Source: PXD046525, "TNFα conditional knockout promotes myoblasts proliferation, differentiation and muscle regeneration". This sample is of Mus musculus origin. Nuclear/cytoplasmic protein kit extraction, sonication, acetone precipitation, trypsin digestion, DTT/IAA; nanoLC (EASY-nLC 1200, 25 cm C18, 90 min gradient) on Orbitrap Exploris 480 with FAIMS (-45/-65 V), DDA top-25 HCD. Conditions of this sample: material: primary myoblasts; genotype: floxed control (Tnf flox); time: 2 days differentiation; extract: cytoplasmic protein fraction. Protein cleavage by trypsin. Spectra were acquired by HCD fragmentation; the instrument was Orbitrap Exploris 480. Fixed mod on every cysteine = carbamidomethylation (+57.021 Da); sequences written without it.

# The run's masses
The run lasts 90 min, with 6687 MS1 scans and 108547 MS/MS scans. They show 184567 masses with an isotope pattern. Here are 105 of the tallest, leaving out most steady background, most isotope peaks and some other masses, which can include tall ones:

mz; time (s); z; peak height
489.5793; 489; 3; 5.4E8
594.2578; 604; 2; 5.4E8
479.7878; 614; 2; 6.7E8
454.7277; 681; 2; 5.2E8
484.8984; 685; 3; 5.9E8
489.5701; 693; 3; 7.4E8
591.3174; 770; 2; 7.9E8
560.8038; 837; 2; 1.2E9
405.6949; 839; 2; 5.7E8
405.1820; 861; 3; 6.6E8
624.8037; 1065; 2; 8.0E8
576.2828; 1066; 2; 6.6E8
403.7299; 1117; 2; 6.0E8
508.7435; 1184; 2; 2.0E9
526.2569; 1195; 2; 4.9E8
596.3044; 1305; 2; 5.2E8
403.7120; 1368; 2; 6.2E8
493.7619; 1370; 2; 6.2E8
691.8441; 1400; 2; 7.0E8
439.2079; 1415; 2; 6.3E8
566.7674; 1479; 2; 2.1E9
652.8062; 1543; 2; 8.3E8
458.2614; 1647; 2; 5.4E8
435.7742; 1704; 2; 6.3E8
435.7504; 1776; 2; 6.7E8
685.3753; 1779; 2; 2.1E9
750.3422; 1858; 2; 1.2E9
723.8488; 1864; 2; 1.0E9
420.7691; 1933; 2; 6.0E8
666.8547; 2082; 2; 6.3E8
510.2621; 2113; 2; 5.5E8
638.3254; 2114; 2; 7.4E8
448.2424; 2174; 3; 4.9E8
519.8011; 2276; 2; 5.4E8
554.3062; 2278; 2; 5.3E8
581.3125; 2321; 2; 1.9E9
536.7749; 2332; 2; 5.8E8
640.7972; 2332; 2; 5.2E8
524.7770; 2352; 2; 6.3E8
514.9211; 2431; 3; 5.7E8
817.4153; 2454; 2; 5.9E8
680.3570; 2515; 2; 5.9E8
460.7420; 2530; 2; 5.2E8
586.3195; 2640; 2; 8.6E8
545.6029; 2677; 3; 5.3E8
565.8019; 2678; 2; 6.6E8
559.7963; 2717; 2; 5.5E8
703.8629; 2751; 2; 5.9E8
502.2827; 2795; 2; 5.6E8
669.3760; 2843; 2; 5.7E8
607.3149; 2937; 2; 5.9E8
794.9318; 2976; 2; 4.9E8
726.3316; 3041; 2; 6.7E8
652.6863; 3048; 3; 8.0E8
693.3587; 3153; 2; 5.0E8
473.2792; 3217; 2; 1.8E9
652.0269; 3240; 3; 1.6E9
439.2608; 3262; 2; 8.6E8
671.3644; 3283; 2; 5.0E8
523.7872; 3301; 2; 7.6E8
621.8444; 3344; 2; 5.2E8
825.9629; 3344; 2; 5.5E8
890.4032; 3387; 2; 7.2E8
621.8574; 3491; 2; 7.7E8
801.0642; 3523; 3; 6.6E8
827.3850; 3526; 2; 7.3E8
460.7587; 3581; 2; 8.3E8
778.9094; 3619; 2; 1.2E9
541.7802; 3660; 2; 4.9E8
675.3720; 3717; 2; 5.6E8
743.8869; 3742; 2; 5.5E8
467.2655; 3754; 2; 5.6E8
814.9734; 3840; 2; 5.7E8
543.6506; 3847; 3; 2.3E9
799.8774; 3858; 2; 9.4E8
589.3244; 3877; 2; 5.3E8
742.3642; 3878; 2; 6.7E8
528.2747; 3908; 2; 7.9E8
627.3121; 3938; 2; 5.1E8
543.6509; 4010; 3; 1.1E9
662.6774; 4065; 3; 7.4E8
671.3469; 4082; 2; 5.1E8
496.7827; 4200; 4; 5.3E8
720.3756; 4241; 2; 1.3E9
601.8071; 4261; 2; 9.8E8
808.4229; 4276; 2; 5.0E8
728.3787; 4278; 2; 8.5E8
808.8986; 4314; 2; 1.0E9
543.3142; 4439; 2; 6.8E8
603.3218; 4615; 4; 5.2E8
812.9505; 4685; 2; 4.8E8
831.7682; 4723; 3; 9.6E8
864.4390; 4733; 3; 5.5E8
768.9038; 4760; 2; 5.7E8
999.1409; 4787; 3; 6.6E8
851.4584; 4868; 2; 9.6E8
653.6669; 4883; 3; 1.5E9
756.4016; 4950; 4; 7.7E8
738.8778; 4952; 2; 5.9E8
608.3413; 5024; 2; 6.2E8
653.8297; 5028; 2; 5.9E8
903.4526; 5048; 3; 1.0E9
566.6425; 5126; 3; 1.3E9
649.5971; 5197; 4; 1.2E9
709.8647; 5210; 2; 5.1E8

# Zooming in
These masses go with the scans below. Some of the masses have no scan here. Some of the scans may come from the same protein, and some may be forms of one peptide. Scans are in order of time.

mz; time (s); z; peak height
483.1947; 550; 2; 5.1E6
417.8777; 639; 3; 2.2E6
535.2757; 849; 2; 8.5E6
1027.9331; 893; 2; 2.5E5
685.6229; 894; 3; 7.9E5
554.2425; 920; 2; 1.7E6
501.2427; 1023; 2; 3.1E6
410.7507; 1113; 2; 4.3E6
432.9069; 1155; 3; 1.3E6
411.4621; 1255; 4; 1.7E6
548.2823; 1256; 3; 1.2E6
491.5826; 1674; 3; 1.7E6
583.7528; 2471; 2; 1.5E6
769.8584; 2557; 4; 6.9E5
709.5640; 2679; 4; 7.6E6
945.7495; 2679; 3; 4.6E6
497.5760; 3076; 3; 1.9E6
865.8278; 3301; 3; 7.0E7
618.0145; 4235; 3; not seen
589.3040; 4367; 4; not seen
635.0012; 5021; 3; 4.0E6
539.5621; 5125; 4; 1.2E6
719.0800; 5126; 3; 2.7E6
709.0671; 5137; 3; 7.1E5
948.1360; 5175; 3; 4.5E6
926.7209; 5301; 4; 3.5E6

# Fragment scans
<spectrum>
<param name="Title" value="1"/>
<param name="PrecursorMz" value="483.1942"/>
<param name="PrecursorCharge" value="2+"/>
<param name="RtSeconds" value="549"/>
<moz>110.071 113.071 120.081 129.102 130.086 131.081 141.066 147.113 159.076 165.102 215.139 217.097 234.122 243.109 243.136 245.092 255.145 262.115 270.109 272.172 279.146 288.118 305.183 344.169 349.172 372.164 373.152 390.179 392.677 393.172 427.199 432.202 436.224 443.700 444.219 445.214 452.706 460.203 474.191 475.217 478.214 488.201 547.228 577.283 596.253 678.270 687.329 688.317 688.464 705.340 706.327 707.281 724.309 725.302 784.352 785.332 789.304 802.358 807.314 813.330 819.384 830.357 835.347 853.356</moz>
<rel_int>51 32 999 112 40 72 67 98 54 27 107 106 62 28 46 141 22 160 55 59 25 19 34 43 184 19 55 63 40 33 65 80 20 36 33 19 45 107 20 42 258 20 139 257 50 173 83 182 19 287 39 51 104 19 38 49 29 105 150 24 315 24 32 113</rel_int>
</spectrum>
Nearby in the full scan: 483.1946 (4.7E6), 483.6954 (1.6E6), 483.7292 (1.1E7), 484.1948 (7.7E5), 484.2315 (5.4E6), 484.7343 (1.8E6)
Likeliest peptide: GTEMDCPR (0.99)
Protein: Receptor-interacting serine/threonine-protein kinase 3 (Ripk3, Q9QZL0)
Assignments:
272.17 → y2
432.20 → y3
547.23 → y4
678.27 → y5
807.31 → y6
159.08 → b2
288.12 → b3
255.15 → y2-NH3
789.30 → y6-H2O
141.07 → b2-H2O
270.11 → b3-H2O
131.08 → a2
474.19 → parent-H2O²⁺
Likely also present: FNQVESDK (2+, m/z 483.73): y1 147.11, y3 349.17, b3 390.18, y4 478.21, y5 577.28, y6 705.34, y7 819.38

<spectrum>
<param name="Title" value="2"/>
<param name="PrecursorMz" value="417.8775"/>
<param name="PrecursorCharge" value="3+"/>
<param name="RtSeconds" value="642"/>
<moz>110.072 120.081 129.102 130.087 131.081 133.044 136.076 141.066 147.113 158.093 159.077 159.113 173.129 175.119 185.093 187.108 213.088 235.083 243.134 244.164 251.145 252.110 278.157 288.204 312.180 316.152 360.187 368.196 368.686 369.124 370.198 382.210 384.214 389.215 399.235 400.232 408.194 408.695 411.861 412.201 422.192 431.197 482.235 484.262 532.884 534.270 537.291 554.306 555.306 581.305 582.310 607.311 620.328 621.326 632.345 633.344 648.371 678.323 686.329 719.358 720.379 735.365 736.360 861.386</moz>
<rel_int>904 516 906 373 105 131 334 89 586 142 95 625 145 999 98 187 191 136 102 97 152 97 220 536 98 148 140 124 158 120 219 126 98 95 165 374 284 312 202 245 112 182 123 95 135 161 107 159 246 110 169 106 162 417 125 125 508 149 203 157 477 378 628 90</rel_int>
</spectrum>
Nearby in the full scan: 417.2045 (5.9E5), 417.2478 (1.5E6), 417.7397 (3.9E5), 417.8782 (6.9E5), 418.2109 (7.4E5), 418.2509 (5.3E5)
Likeliest peptide: HLHENTELMK (0.99)
Protein: AP-4 complex subunit epsilon-1 (Ap4e1, Q80V94)
Assignments:
147.11 → y1
278.16 → y2
621.33 → y5
735.37 → y6
251.15 → b2
316.15 → b5²⁺
861.39 → b7
431.20 → b7²⁺
129.10 → y1-H2O
130.09 → y1-NH3
370.20 → b3-H2O
422.19 → b7-H2O²⁺
412.20 → parent-NH3³⁺
110.07 → Imm-H

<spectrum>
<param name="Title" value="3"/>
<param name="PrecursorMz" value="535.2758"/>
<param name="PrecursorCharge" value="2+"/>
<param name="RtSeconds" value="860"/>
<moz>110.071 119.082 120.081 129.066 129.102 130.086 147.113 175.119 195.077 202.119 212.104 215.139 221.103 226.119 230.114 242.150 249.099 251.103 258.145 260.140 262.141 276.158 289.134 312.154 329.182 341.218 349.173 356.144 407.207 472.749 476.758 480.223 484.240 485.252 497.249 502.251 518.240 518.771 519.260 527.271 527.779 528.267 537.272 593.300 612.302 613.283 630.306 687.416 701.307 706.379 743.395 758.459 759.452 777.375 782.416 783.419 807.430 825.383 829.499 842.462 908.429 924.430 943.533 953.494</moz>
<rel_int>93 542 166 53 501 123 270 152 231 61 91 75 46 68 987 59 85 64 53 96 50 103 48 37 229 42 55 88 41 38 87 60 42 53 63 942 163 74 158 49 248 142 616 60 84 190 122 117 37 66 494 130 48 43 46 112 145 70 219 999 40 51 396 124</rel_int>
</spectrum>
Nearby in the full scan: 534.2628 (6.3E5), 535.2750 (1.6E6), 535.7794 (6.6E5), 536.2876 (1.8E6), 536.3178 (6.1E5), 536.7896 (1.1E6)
Likeliest peptide: TWNHDVAVK (0.65)
Protein: Receptor-interacting serine/threonine-protein kinase 3 (Ripk3, Q9QZL0), if the peptide is right
Assignments:
147.11 → y1
782.42 → y7
129.10 → y1-H2O
130.09 → y1-NH3
260.14 → a2
110.07 → Imm-H

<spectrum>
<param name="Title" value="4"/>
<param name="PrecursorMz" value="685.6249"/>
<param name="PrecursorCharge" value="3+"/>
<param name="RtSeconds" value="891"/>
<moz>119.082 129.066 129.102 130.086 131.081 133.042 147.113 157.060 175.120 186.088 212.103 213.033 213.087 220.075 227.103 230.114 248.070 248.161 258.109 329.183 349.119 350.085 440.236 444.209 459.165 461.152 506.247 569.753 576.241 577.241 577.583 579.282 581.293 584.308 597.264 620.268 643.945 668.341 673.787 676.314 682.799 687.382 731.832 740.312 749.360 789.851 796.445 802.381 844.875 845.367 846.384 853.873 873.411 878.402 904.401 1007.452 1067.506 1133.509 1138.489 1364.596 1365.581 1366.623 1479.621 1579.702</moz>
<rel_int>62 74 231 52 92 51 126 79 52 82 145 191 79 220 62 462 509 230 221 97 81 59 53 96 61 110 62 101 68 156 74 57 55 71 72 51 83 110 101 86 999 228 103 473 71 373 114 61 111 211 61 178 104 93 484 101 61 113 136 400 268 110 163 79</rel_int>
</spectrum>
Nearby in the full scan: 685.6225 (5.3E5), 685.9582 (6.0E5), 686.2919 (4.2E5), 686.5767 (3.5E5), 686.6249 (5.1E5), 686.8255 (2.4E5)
Likeliest peptide: SCTQVDPEMEEKDEETK (0.99)
Protein: Fibronectin type-III domain-containing protein 3A (Fndc3a, Q8BX90)
Assignments:
147.11 → y1
248.16 → y2
506.25 → y4
749.36 → y6
878.40 → y7
1007.45 → y8
1138.49 → y9
569.75 → y9²⁺
1364.60 → y11
682.80 → y11²⁺
1479.62 → y12
740.31 → y12²⁺
789.85 → y13²⁺
853.87 → y14²⁺
904.40 → y15²⁺
248.07 → b2
349.12 → b3
576.24 → b5
129.10 → y1-H2O
130.09 → y1-NH3
673.79 → y11-H2O²⁺
844.88 → y14-H2O²⁺
845.37 → y14-NH3²⁺
459.17 → b4-H2O
220.08 → a2
212.10 → int(TQ-H2O)
213.09 → int(DP)
227.10 → int(PE)
230.11 → int(TQ)
329.18 → int(TQV)
444.21 → int(TQVD)
133.04 → Imm-C(cam)

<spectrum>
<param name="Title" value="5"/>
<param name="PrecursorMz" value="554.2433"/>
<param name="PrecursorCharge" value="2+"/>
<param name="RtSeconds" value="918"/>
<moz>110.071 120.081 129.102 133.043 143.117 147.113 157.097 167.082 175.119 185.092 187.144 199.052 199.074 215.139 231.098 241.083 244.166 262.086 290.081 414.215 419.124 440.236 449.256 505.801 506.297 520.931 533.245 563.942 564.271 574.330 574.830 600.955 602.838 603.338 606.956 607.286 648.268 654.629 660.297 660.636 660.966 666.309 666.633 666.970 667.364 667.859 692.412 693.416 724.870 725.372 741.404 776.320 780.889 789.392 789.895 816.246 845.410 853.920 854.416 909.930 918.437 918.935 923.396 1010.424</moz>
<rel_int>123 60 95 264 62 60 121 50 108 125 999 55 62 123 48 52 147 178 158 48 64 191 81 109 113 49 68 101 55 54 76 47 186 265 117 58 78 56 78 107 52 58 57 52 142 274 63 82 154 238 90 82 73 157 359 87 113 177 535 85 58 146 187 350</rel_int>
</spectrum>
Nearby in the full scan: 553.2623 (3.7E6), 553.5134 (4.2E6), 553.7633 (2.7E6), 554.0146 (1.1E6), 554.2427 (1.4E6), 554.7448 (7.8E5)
Likeliest peptide: PSFQDCEPK (0.99)
Protein: Receptor-interacting serine/threonine-protein kinase 3 (Ripk3, Q9QZL0)
Assignments:
147.11 → y1
244.17 → y2
533.25 → y4
648.27 → y5
776.32 → y6
923.40 → y7
1010.42 → y8
185.09 → b2
129.10 → y1-H2O
167.08 → b2-H2O
157.10 → a2
120.08 → Imm-F
133.04 → Imm-C(cam)

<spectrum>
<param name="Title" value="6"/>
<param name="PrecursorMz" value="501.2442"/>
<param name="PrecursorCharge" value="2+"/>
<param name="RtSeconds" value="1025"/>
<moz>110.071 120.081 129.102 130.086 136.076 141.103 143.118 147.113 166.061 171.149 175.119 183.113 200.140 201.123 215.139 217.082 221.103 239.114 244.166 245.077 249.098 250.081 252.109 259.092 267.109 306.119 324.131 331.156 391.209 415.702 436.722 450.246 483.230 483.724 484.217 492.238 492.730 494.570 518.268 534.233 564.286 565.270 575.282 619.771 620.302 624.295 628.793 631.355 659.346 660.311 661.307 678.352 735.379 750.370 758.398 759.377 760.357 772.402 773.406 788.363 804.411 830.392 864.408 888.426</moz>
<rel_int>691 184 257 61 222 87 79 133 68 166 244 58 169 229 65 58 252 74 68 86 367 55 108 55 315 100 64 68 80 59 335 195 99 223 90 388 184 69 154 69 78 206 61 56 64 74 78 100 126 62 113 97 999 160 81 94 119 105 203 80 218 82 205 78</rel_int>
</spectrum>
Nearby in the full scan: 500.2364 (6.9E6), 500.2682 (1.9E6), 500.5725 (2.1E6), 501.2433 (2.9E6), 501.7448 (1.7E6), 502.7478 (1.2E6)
Likeliest peptide: EHGLDFQR (0.99)
Protein: Phosphomevalonate kinase (Pmvk, Q9D1G2)
Assignments:
175.12 → y1
450.25 → y3
565.27 → y4
678.35 → y5
735.38 → y6
436.72 → y7²⁺
267.11 → b2
324.13 → b3
249.10 → b2-H2O
306.12 → b3-H2O
534.23 → b5-H2O
239.11 → a2
492.24 → parent-H2O²⁺
492.73 → parent-NH3²⁺
110.07 → Imm-H
120.08 → Imm-F

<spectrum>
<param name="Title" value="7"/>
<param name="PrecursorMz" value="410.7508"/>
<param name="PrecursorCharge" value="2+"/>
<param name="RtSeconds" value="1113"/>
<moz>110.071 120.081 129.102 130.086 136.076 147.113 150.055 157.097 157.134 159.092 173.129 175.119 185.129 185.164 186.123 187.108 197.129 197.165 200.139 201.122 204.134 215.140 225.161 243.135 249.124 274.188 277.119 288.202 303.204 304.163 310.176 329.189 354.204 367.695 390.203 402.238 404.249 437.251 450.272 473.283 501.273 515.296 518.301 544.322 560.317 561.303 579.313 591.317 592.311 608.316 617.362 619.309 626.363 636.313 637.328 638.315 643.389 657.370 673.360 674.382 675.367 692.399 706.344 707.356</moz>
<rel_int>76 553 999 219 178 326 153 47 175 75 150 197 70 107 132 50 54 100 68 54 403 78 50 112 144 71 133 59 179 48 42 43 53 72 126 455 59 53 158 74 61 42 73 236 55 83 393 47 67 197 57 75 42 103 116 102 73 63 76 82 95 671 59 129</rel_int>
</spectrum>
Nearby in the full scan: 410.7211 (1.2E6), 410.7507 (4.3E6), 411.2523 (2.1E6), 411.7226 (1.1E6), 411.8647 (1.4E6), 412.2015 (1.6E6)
Likeliest peptide: KLEFVGK (0.99)
Protein: Receptor-interacting serine/threonine-protein kinase 3 (Ripk3, Q9QZL0)
Assignments:
147.11 → y1
204.13 → y2
303.20 → y3
450.27 → y4
579.31 → y5
692.40 → y6
518.30 → b4
617.36 → b5
674.38 → b6
129.10 → y1-H2O
130.09 → y1-NH3
186.12 → y2-H2O
187.11 → y2-NH3
561.30 → y5-H2O
675.37 → y6-NH3
225.16 → b2-NH3
354.20 → b3-NH3
501.27 → b4-NH3
402.24 → parent-NH3²⁺
157.10 → int(VG)
215.14 → int(LE-CO)
243.14 → int(LE)
249.12 → int(EF-CO)
277.12 → int(EF)
304.16 → int(FVG)
390.20 → int(LEF)
120.08 → Imm-F

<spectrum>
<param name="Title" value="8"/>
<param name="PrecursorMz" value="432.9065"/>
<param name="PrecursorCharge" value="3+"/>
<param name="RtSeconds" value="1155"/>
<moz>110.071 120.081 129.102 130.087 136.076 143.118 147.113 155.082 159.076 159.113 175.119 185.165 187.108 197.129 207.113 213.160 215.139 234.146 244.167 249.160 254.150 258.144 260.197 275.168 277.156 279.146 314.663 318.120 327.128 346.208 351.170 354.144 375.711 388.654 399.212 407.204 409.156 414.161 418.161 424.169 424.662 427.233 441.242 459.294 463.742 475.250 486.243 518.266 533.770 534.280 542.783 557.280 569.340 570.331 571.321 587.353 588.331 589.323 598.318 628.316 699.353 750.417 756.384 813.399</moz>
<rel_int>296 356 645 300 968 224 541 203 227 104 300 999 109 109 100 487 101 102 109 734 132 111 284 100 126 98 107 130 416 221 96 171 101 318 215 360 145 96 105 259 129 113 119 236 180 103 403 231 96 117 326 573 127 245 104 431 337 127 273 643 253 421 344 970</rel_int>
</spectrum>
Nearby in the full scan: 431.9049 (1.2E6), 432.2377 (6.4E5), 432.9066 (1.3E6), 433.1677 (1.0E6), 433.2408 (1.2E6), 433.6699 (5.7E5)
Likeliest peptide: VLTGLGGAAASSHR (0.99)
Protein: HEAT repeat-containing protein 5B (Heatr5b, Q8C547)
Assignments:
175.12 → y1
399.21 → y3
486.24 → y4
557.28 → y5
279.15 → y5²⁺
628.32 → y6
314.66 → y6²⁺
699.35 → y7
756.38 → y8
813.40 → y9
407.20 → y9²⁺
463.74 → y10²⁺
542.78 → y12²⁺
213.16 → b2
533.77 → y12-H2O²⁺
185.17 → a2
427.23 → parent-NH3³⁺
110.07 → Imm-H

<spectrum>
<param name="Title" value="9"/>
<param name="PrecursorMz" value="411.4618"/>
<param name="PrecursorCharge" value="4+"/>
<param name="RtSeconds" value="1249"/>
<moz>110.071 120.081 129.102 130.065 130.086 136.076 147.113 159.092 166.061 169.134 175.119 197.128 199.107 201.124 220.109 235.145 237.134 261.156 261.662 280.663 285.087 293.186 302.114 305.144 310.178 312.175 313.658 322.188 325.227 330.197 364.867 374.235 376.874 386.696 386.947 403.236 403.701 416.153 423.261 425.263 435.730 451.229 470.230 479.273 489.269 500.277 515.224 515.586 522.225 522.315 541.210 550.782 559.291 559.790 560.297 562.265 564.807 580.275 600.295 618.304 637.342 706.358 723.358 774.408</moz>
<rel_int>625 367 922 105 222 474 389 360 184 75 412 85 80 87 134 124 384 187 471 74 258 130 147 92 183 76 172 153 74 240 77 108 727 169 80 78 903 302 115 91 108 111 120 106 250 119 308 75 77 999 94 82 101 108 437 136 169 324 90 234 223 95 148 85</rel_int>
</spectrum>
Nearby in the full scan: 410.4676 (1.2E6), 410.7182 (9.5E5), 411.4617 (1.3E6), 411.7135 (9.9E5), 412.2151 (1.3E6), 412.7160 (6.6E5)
Likeliest peptide: VHYDPEKDVHIYK (0.99)
Protein: Protein N-lysine methyltransferase METTL21A (Mettl21A, Q9CQL0)
Assignments:
147.11 → y1
310.18 → y2
423.26 → y3
280.66 → y4²⁺
330.20 → y5²⁺
774.41 → y6
564.81 → y9²⁺
376.87 → y9³⁺
386.70 → y12⁴⁺
237.13 → b2
515.22 → b4
129.10 → y1-H2O
130.09 → y1-NH3
110.07 → Imm-H
136.08 → Imm-Y
386.95 → y12⁴⁺ M+1

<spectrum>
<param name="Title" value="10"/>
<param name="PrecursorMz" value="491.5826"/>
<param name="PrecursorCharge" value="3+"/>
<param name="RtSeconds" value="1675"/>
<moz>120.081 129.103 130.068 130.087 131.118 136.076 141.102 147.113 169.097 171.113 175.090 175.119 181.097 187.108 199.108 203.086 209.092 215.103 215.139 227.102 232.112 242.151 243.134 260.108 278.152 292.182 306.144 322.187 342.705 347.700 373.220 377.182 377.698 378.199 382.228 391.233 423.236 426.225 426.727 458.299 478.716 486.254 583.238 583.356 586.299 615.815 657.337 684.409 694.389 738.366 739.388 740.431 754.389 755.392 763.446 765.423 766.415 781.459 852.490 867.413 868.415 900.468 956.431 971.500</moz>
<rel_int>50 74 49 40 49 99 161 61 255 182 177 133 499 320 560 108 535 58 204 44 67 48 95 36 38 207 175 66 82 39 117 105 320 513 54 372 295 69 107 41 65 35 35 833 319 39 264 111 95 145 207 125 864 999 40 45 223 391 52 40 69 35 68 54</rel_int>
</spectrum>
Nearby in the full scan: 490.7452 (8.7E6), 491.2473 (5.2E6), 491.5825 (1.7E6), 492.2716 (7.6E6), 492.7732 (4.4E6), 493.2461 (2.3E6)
Likeliest peptide: LECVAFNHQNLK (0.90)
Protein: Fibronectin type-III domain-containing protein 3A (Fndc3a, Q8BX90)
Assignments:
147.11 → y1
900.47 → y7
971.50 → y8
486.25 → y8²⁺
243.13 → b2
129.10 → y1-H2O
130.09 → y1-NH3
215.14 → a2
120.08 → Imm-F

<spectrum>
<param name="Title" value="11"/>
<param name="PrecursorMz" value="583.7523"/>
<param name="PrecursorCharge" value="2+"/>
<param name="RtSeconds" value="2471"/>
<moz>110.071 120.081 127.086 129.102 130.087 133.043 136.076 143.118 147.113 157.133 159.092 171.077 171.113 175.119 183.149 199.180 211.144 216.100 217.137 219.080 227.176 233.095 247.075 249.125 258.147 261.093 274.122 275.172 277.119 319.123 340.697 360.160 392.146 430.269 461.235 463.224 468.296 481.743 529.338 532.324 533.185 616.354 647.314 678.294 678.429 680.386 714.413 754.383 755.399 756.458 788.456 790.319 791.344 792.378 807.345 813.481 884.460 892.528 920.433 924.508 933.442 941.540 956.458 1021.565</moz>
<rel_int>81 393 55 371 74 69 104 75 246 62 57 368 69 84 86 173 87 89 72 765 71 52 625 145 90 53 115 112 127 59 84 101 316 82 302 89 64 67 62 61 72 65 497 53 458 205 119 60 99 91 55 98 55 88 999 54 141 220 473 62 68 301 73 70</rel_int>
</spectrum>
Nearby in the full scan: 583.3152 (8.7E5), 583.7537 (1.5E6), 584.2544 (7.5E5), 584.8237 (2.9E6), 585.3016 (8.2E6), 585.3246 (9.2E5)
Likeliest peptide: DMICWGEQK (0.99)
Protein: Phosphomevalonate kinase (Pmvk, Q9D1G2)
Assignments:
147.11 → y1
275.17 → y2
461.24 → y4
647.31 → y5
807.35 → y6
920.43 → y7
247.08 → b2
360.16 → b3
129.10 → y1-H2O
130.09 → y1-NH3
258.15 → y2-NH3
790.32 → y6-NH3
219.08 → a2
274.12 → int(IC)
533.19 → int(CWGE)
133.04 → Imm-C(cam)
159.09 → Imm-W
Likely also present: LLGQQVVSPVK (2+, m/z 584.36): b2 227.18, y4 430.27, y5 529.34, y7 756.46, y9 941.54

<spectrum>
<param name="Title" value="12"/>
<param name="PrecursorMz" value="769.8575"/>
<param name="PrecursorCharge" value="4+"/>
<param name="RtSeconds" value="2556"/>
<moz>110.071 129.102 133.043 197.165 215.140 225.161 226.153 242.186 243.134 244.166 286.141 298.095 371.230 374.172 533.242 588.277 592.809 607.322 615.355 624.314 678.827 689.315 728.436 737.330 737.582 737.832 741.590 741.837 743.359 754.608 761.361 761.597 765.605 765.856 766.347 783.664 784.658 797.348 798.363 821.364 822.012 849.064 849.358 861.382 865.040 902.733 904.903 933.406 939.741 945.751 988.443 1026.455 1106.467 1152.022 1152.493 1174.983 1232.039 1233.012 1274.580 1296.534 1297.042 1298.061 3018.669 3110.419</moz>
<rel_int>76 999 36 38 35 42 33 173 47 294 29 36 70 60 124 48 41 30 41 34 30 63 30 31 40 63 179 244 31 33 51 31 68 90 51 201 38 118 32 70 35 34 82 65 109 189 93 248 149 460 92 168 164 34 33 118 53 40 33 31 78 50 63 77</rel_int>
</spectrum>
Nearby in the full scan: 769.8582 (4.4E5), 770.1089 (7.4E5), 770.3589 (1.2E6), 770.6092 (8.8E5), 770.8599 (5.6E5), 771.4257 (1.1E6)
Likeliest peptide: LKELMIHCWGSQSENRPSFQDCEPK (0.99)
Protein: Receptor-interacting serine/threonine-protein kinase 3 (Ripk3, Q9QZL0)
Assignments:
244.17 → y2
533.24 → y4
689.32 → y11²⁺
797.35 → y13²⁺
861.38 → y14²⁺
904.90 → y15²⁺
933.41 → y16²⁺
1026.46 → y17²⁺
1106.47 → y18²⁺
1174.98 → y19²⁺
783.66 → y19³⁺
821.36 → y20³⁺
1297.04 → y21²⁺
865.04 → y21³⁺
902.73 → y22³⁺
945.75 → y23³⁺
988.44 → y24³⁺
741.59 → y24⁴⁺
242.19 → b2
371.23 → b3
615.36 → b5
728.44 → b6
129.10 → y1-H2O
225.16 → b2-NH3
765.61 → parent-NH3⁴⁺
215.14 → int(EL-CO)
243.13 → int(EL)
298.10 → int(HC)
374.17 → int(ELM)
110.07 → Imm-H
133.04 → Imm-C(cam)
741.84 → y24⁴⁺ M+1
765.86 → parent-NH3⁴⁺ M+1

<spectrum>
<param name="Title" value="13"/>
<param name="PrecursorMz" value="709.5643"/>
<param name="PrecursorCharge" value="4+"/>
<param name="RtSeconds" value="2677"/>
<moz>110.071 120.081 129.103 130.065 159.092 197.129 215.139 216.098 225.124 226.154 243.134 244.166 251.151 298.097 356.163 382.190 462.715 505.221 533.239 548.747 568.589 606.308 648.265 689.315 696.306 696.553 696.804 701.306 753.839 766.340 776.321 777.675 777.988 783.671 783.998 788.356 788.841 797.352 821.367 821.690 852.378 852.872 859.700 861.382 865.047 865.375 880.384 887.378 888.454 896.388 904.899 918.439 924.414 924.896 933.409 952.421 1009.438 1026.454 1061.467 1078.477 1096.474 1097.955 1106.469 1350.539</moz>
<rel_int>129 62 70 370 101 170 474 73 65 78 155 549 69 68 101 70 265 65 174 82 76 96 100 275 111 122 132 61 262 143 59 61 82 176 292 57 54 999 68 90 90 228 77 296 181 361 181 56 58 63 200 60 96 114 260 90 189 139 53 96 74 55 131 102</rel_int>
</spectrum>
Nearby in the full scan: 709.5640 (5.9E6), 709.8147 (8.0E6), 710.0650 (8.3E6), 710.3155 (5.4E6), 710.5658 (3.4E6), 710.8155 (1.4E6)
Relative to scan 12, this peptide measures about 241.17 Da lighter. Recurring here: scan 12's y14²⁺, y15²⁺, y16²⁺, y17²⁺, y18²⁺, y19³⁺, y20³⁺ and y21³⁺.
Likeliest peptide: ELMIHCWGSQSENRPSFQDCEPK (0.99)
Protein: Receptor-interacting serine/threonine-protein kinase 3 (Ripk3, Q9QZL0)
Assignments:
244.17 → y2
533.24 → y4
648.27 → y5
776.32 → y6
689.32 → y11²⁺
753.84 → y12²⁺
797.35 → y13²⁺
861.38 → y14²⁺
904.90 → y15²⁺
933.41 → y16²⁺
1026.45 → y17²⁺
1106.47 → y18²⁺
783.67 → y19³⁺
821.37 → y20³⁺
865.05 → y21³⁺
243.13 → b2
821.69 → b20³⁺
129.10 → y1-H2O
226.15 → y2-H2O
788.36 → y13-H2O²⁺
788.84 → y13-NH3²⁺
852.38 → y14-H2O²⁺
852.87 → y14-NH3²⁺
896.39 → y15-NH3²⁺
924.41 → y16-H2O²⁺
924.90 → y16-NH3²⁺
1097.96 → y18-NH3²⁺
225.12 → b2-H2O
356.16 → b3-H2O
606.31 → b5-H2O
766.34 → b6-H2O
952.42 → b7-H2O
1009.44 → b8-H2O
505.22 → b8-H2O²⁺
1096.47 → b9-H2O
548.75 → b9-H2O²⁺
215.14 → a2
216.10 → int(SQ)
251.15 → int(IH)
298.10 → int(HC)
382.19 → int(MIH)
110.07 → Imm-H
120.08 → Imm-F
159.09 → Imm-W
784.00 → y19³⁺ M+1
865.38 → y21³⁺ M+1

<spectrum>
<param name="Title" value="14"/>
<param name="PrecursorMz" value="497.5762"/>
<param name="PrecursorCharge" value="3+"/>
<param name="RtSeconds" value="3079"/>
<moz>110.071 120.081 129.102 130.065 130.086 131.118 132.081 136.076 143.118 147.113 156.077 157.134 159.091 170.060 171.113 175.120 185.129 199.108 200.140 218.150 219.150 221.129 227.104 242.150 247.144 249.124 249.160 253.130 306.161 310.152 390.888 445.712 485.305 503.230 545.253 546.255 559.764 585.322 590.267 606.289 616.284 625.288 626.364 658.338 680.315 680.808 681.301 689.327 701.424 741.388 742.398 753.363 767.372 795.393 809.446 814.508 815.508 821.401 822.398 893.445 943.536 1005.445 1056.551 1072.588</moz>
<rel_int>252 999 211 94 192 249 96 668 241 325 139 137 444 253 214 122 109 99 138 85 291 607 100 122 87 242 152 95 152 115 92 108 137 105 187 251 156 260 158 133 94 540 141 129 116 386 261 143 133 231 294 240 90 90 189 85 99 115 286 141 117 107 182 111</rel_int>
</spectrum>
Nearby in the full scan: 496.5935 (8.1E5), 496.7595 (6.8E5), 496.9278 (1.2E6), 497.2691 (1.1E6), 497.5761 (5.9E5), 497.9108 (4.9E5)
Likeliest peptide: LQMLDHFAECVK (0.99)
Protein: HEAT repeat-containing protein 5B (Heatr5b, Q8C547)
Assignments:
147.11 → y1
606.29 → y5
753.36 → y6
445.71 → y7²⁺
1005.45 → y8
503.23 → y8²⁺
559.76 → y9²⁺
625.29 → y10²⁺
689.33 → y11²⁺
242.15 → b2
129.10 → y1-H2O
130.09 → y1-NH3
616.28 → y10-H2O²⁺
680.32 → y11-H2O²⁺
680.81 → y11-NH3²⁺
110.07 → Imm-H
120.08 → Imm-F

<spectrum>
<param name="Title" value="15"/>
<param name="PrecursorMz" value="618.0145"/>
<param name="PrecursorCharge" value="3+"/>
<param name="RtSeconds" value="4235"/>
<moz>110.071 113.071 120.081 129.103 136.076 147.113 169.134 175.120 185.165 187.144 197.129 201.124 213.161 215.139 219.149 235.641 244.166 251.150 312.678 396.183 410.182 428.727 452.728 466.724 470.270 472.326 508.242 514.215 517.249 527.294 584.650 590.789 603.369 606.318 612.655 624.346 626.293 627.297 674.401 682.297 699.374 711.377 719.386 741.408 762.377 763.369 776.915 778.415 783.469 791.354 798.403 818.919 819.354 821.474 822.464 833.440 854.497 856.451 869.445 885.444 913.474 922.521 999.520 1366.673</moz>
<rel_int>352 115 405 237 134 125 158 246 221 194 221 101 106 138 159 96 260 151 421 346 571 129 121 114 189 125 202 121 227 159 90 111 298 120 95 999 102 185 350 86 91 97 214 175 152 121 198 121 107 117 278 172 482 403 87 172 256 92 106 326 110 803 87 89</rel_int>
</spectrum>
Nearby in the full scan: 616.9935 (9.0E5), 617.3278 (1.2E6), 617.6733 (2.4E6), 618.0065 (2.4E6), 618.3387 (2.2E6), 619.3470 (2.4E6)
Likeliest peptide: LVEQLTGLISSSPGPPTR (0.99)
Protein: HEAT repeat-containing protein 5B (Heatr5b, Q8C547)
Assignments:
175.12 → y1
235.64 → y4²⁺
527.29 → y5
624.35 → y6
312.68 → y6²⁺
711.38 → y7
798.40 → y8
885.44 → y9
213.16 → b2
470.27 → b4
741.41 → b7
854.50 → b8
185.17 → a2

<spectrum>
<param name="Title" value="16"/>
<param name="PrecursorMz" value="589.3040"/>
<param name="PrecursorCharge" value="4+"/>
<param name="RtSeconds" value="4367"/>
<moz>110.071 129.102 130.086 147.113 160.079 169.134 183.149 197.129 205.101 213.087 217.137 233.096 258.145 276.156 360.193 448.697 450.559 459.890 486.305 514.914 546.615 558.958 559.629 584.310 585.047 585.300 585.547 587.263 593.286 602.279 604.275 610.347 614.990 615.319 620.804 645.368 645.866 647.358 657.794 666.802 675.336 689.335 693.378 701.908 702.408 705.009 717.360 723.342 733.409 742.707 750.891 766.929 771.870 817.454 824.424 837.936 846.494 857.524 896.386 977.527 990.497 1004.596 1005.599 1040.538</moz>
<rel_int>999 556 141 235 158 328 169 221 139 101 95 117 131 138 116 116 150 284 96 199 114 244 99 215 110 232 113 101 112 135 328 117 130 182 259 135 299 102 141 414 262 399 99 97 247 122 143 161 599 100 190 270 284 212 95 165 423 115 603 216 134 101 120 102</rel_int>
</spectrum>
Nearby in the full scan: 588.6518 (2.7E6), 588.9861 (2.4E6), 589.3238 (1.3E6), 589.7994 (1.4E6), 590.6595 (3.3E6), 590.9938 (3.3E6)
Likeliest peptide: KLCSDIHDTLGHMLSSLAVEK (0.99)
Protein: HEAT repeat-containing protein 5B (Heatr5b, Q8C547)
Assignments:
147.11 → y1
276.16 → y2
733.41 → y7
846.49 → y8
977.53 → y9
693.38 → y13²⁺
750.89 → y14²⁺
546.62 → y15³⁺
584.31 → y16³⁺
705.01 → y19³⁺
742.71 → y20³⁺
604.28 → b5
717.36 → b6
620.80 → b11²⁺
689.34 → b12²⁺
459.89 → b12³⁺
990.50 → b18²⁺
129.10 → y1-H2O
130.09 → y1-NH3
258.15 → y2-H2O
585.05 → parent-NH3⁴⁺
110.07 → Imm-H
585.30 → parent-NH3⁴⁺ M+1
585.55 → parent-NH3⁴⁺ M+2

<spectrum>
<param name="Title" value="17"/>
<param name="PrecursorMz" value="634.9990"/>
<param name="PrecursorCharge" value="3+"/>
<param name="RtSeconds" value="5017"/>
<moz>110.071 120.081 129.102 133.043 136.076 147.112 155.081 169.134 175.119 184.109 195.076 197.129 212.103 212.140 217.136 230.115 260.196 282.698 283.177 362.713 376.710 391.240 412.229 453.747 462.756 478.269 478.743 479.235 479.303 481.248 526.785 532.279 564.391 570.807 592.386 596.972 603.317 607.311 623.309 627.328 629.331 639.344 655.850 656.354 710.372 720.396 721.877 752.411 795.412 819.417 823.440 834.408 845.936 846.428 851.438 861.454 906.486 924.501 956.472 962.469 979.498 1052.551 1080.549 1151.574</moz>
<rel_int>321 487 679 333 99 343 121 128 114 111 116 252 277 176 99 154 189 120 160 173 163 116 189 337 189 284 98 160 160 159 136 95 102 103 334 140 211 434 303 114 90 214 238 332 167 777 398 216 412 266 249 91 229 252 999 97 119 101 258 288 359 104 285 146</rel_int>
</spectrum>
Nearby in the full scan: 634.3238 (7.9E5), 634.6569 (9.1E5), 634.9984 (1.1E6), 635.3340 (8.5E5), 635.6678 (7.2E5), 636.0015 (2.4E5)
Likeliest peptide: unidentified

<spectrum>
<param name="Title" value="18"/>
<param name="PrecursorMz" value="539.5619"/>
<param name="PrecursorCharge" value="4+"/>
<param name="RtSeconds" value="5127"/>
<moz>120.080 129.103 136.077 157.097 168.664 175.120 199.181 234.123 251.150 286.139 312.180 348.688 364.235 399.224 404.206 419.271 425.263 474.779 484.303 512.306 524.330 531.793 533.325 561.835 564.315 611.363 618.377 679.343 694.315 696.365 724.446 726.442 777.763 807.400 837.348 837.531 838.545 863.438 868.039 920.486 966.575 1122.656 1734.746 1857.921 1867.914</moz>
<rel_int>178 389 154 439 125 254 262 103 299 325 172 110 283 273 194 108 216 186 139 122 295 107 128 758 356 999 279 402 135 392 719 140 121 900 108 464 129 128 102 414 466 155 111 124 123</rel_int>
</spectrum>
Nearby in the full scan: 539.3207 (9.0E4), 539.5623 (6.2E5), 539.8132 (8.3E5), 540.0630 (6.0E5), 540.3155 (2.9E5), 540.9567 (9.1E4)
Likeliest peptide: IHIAEDQLIGVELLSVLHR (0.99)
Protein: HEAT repeat-containing protein 5B (Heatr5b, Q8C547)
Assignments:
175.12 → y1
312.18 → y2
425.26 → y3
524.33 → y4
611.36 → y5
724.45 → y6
837.53 → y7
419.27 → y7²⁺
966.58 → y8
533.33 → y9²⁺
1122.66 → y10
561.84 → y10²⁺
618.38 → y11²⁺
251.15 → b2
364.24 → b3
564.32 → b5
679.34 → b6
807.40 → b7
404.21 → b7²⁺
920.49 → b8
129.10 → int(GV-CO)
157.10 → int(GV)
286.14 → int(GVE)
399.22 → int(IGVE)

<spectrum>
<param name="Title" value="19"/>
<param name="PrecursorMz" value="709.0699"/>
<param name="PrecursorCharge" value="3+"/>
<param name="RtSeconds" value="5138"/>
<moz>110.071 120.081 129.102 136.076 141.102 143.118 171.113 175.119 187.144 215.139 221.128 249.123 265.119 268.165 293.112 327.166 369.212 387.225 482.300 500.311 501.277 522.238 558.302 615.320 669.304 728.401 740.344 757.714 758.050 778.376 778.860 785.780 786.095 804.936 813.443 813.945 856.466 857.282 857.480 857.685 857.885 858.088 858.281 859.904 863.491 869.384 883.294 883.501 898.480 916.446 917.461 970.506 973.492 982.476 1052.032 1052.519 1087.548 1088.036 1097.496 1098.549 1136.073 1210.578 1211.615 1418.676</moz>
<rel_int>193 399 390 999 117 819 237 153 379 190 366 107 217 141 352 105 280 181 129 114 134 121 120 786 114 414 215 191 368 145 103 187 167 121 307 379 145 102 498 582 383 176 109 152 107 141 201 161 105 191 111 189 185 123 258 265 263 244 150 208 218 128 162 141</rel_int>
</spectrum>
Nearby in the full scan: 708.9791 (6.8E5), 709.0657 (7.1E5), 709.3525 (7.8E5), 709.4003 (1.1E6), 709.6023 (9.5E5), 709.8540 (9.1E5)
Likeliest peptide: TLTALPGLFLQNQLGGPAASR (0.90)
Protein: AP-4 complex subunit epsilon-1 (Ap4e1, Q80V94)
Assignments:
175.12 → y1
501.28 → y5
558.30 → y6
615.32 → y7
728.40 → y8
856.47 → y9
970.51 → y10
813.44 → y16²⁺
215.14 → b2
387.23 → b4
500.31 → b5
804.94 → y16-NH3²⁺
369.21 → b4-H2O
482.30 → b5-H2O
187.14 → a2
268.17 → int(LPG)
327.17 → int(PAAS)
120.08 → Imm-F
813.95 → y16²⁺ M+1
Likely also present: GIYETPAGTILYHAHLDIEAFTMDR (4+, m/z 709.35): b2 171.11, y4 522.24, y5 669.30, y6 740.34, y7 869.38, y9 1097.50, y10 1210.58, y12 1418.68

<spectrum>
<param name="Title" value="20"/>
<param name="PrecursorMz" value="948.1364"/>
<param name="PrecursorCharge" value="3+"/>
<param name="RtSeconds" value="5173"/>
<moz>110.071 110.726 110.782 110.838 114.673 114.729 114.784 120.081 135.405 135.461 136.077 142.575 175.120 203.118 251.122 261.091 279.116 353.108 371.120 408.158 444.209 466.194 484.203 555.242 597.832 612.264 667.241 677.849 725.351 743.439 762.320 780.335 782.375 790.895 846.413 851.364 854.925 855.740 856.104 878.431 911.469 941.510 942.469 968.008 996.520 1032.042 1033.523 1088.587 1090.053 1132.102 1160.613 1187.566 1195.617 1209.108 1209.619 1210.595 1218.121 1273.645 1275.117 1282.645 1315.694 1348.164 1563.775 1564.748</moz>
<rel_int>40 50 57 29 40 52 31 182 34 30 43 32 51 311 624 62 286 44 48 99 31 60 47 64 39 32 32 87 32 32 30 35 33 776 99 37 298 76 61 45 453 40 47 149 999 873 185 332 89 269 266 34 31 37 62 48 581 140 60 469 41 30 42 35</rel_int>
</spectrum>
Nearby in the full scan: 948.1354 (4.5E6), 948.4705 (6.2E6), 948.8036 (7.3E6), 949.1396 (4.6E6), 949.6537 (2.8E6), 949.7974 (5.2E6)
Likeliest peptide: FMEN(deam)GSLAGLLQPECPRPWPLLCR (0.99)
Protein: Receptor-interacting serine/threonine-protein kinase 3 (Ripk3, Q9QZL0)
Assignments:
175.12 → y1
941.51 → y7
597.83 → y9²⁺
677.85 → y10²⁺
790.90 → y12²⁺
854.93 → y13²⁺
911.47 → y14²⁺
968.01 → y15²⁺
996.52 → y16²⁺
1032.04 → y17²⁺
1088.59 → y18²⁺
1132.10 → y19²⁺
1160.61 → y20²⁺
1218.12 → y21²⁺
1282.65 → y22²⁺
1348.16 → y23²⁺
279.12 → b2
408.16 → b3
667.24 → b6
780.34 → b7
851.36 → b8
1563.78 → y12-NH3
782.38 → y12-NH3²⁺
846.41 → y13-NH3²⁺
1209.11 → y21-H2O²⁺
1209.62 → y21-NH3²⁺
1273.65 → y22-H2O²⁺
762.32 → b7-H2O
251.12 → a2
942.47 → parent-NH3³⁺
261.09 → int(ME)
120.08 → Imm-F

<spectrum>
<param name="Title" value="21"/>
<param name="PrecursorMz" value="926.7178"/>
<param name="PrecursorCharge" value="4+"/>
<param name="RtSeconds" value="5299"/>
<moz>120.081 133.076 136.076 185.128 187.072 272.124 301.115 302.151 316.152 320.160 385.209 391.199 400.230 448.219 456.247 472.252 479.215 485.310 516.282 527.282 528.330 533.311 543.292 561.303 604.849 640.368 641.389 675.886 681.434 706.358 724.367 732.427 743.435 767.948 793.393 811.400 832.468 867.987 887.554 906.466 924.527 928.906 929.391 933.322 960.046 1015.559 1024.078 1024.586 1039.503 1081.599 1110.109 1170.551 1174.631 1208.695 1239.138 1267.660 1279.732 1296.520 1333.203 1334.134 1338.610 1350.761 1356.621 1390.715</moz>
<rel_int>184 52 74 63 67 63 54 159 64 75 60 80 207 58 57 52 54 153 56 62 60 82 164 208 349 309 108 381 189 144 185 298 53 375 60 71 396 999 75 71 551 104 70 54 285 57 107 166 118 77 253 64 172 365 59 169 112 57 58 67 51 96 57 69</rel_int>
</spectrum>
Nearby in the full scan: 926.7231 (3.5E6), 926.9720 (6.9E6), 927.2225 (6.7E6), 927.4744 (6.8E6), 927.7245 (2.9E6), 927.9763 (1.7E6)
Likeliest peptide: ATFAGLYSLDMGEEGDQAIAEALAAPSHFVLKPQR (0.99)
Protein: Glutathione synthetase (Gss, P51855)
Assignments:
400.23 → y3
528.33 → y4
887.55 → y7
1208.70 → y10
604.85 → y10²⁺
1279.73 → y11
640.37 → y11²⁺
1350.76 → y12
675.89 → y12²⁺
732.43 → y13²⁺
767.95 → y14²⁺
832.47 → y15²⁺
867.99 → y16²⁺
924.53 → y17²⁺
960.05 → y18²⁺
1024.08 → y19²⁺
1081.60 → y20²⁺
1110.11 → y21²⁺
1174.63 → y22²⁺
1239.14 → y23²⁺
1267.66 → y24²⁺
320.16 → b3
391.20 → b4
448.22 → b5
561.30 → b6
724.37 → b7
811.40 → b8
1039.50 → b10
1170.55 → b11
1356.62 → b13
1015.56 → y19-NH3²⁺
302.15 → b3-H2O
543.29 → b6-H2O
706.36 → b7-H2O
793.39 → b8-H2O
906.47 → b9-H2O
1338.61 → b13-H2O
533.31 → a6
185.13 → int(AI)
187.07 → int(GE)
272.12 → int(AEA)
301.12 → int(GDQ)
316.15 → int(SLD)
385.21 → int(AIAE)
479.22 → int(YSLD)
120.08 → Imm-F
136.08 → Imm-Y
1024.59 → y19²⁺ M+1

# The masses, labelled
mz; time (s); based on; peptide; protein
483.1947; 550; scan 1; GTEMDCPR; Ripk3
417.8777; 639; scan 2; HLHENTELMK; Ap4e1
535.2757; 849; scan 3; TWNHDVAVK (uncertain); Ripk3, if the peptide is right
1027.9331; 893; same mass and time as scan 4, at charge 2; SCTQVDPEMEEKDEETK; Fndc3a
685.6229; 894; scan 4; SCTQVDPEMEEKDEETK; Fndc3a
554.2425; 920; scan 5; PSFQDCEPK; Ripk3
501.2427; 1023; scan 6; EHGLDFQR; Pmvk
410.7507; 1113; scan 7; KLEFVGK; Ripk3
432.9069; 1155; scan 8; VLTGLGGAAASSHR; Heatr5b
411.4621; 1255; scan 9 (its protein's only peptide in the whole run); VHYDPEKDVHIYK; Mettl21A (rests on one peptide)
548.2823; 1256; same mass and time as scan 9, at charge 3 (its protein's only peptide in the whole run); VHYDPEKDVHIYK; Mettl21A (rests on one peptide)
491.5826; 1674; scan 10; LECVAFNHQNLK; Fndc3a
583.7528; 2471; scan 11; DMICWGEQK; Pmvk
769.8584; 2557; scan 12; LKELMIHCWGSQSENRPSFQDCEPK; Ripk3
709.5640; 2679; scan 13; ELMIHCWGSQSENRPSFQDCEPK; Ripk3
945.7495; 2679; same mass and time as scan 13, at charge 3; ELMIHCWGSQSENRPSFQDCEPK; Ripk3
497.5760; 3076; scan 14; LQMLDHFAECVK; Heatr5b
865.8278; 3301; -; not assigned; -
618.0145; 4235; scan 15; LVEQLTGLISSSPGPPTR; Heatr5b
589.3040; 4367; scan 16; KLCSDIHDTLGHMLSSLAVEK; Heatr5b
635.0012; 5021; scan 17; not assigned; -
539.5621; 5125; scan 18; IHIAEDQLIGVELLSVLHR; Heatr5b
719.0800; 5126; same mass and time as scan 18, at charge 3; IHIAEDQLIGVELLSVLHR; Heatr5b
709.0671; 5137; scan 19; TLTALPGLFLQNQLGGPAASR; Ap4e1
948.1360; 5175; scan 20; FMEN(deam)GSLAGLLQPECPRPWPLLCR; Ripk3
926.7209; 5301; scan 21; ATFAGLYSLDMGEEGDQAIAEALAAPSHFVLKPQR; Gss

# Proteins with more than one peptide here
- Scans 1, 5, 7, 12, 13 and 20: 6 peptides of Receptor-interacting serine/threonine-protein kinase 3 (Ripk3, Q9QZL0). These scans cover residues 24-30, 97-120, 263-287 and 329-336 of its 486 residues. Scan 3 may belong here too.
- Scans 2 and 19: 2 peptides of AP-4 complex subunit epsilon-1 (Ap4e1, Q80V94). These scans cover residues 8-28 and 594-603 of its 1122 residues.
- Scans 4 and 10: 2 peptides of Fibronectin type-III domain-containing protein 3A (Fndc3a, Q8BX90). These scans cover residues 244-260 and 957-968 of its 1198 residues.
- Scans 6 and 11: 2 peptides of Phosphomevalonate kinase (Pmvk, Q9D1G2). These scans cover residues 54-61 and 75-83 of its 192 residues.
- Scans 8, 14, 15, 16 and 18: 5 peptides of HEAT repeat-containing protein 5B (Heatr5b, Q8C547). These scans cover residues 52-69, 163-176, 801-812, 1164-1184 and 1629-1647 of its 2070 residues.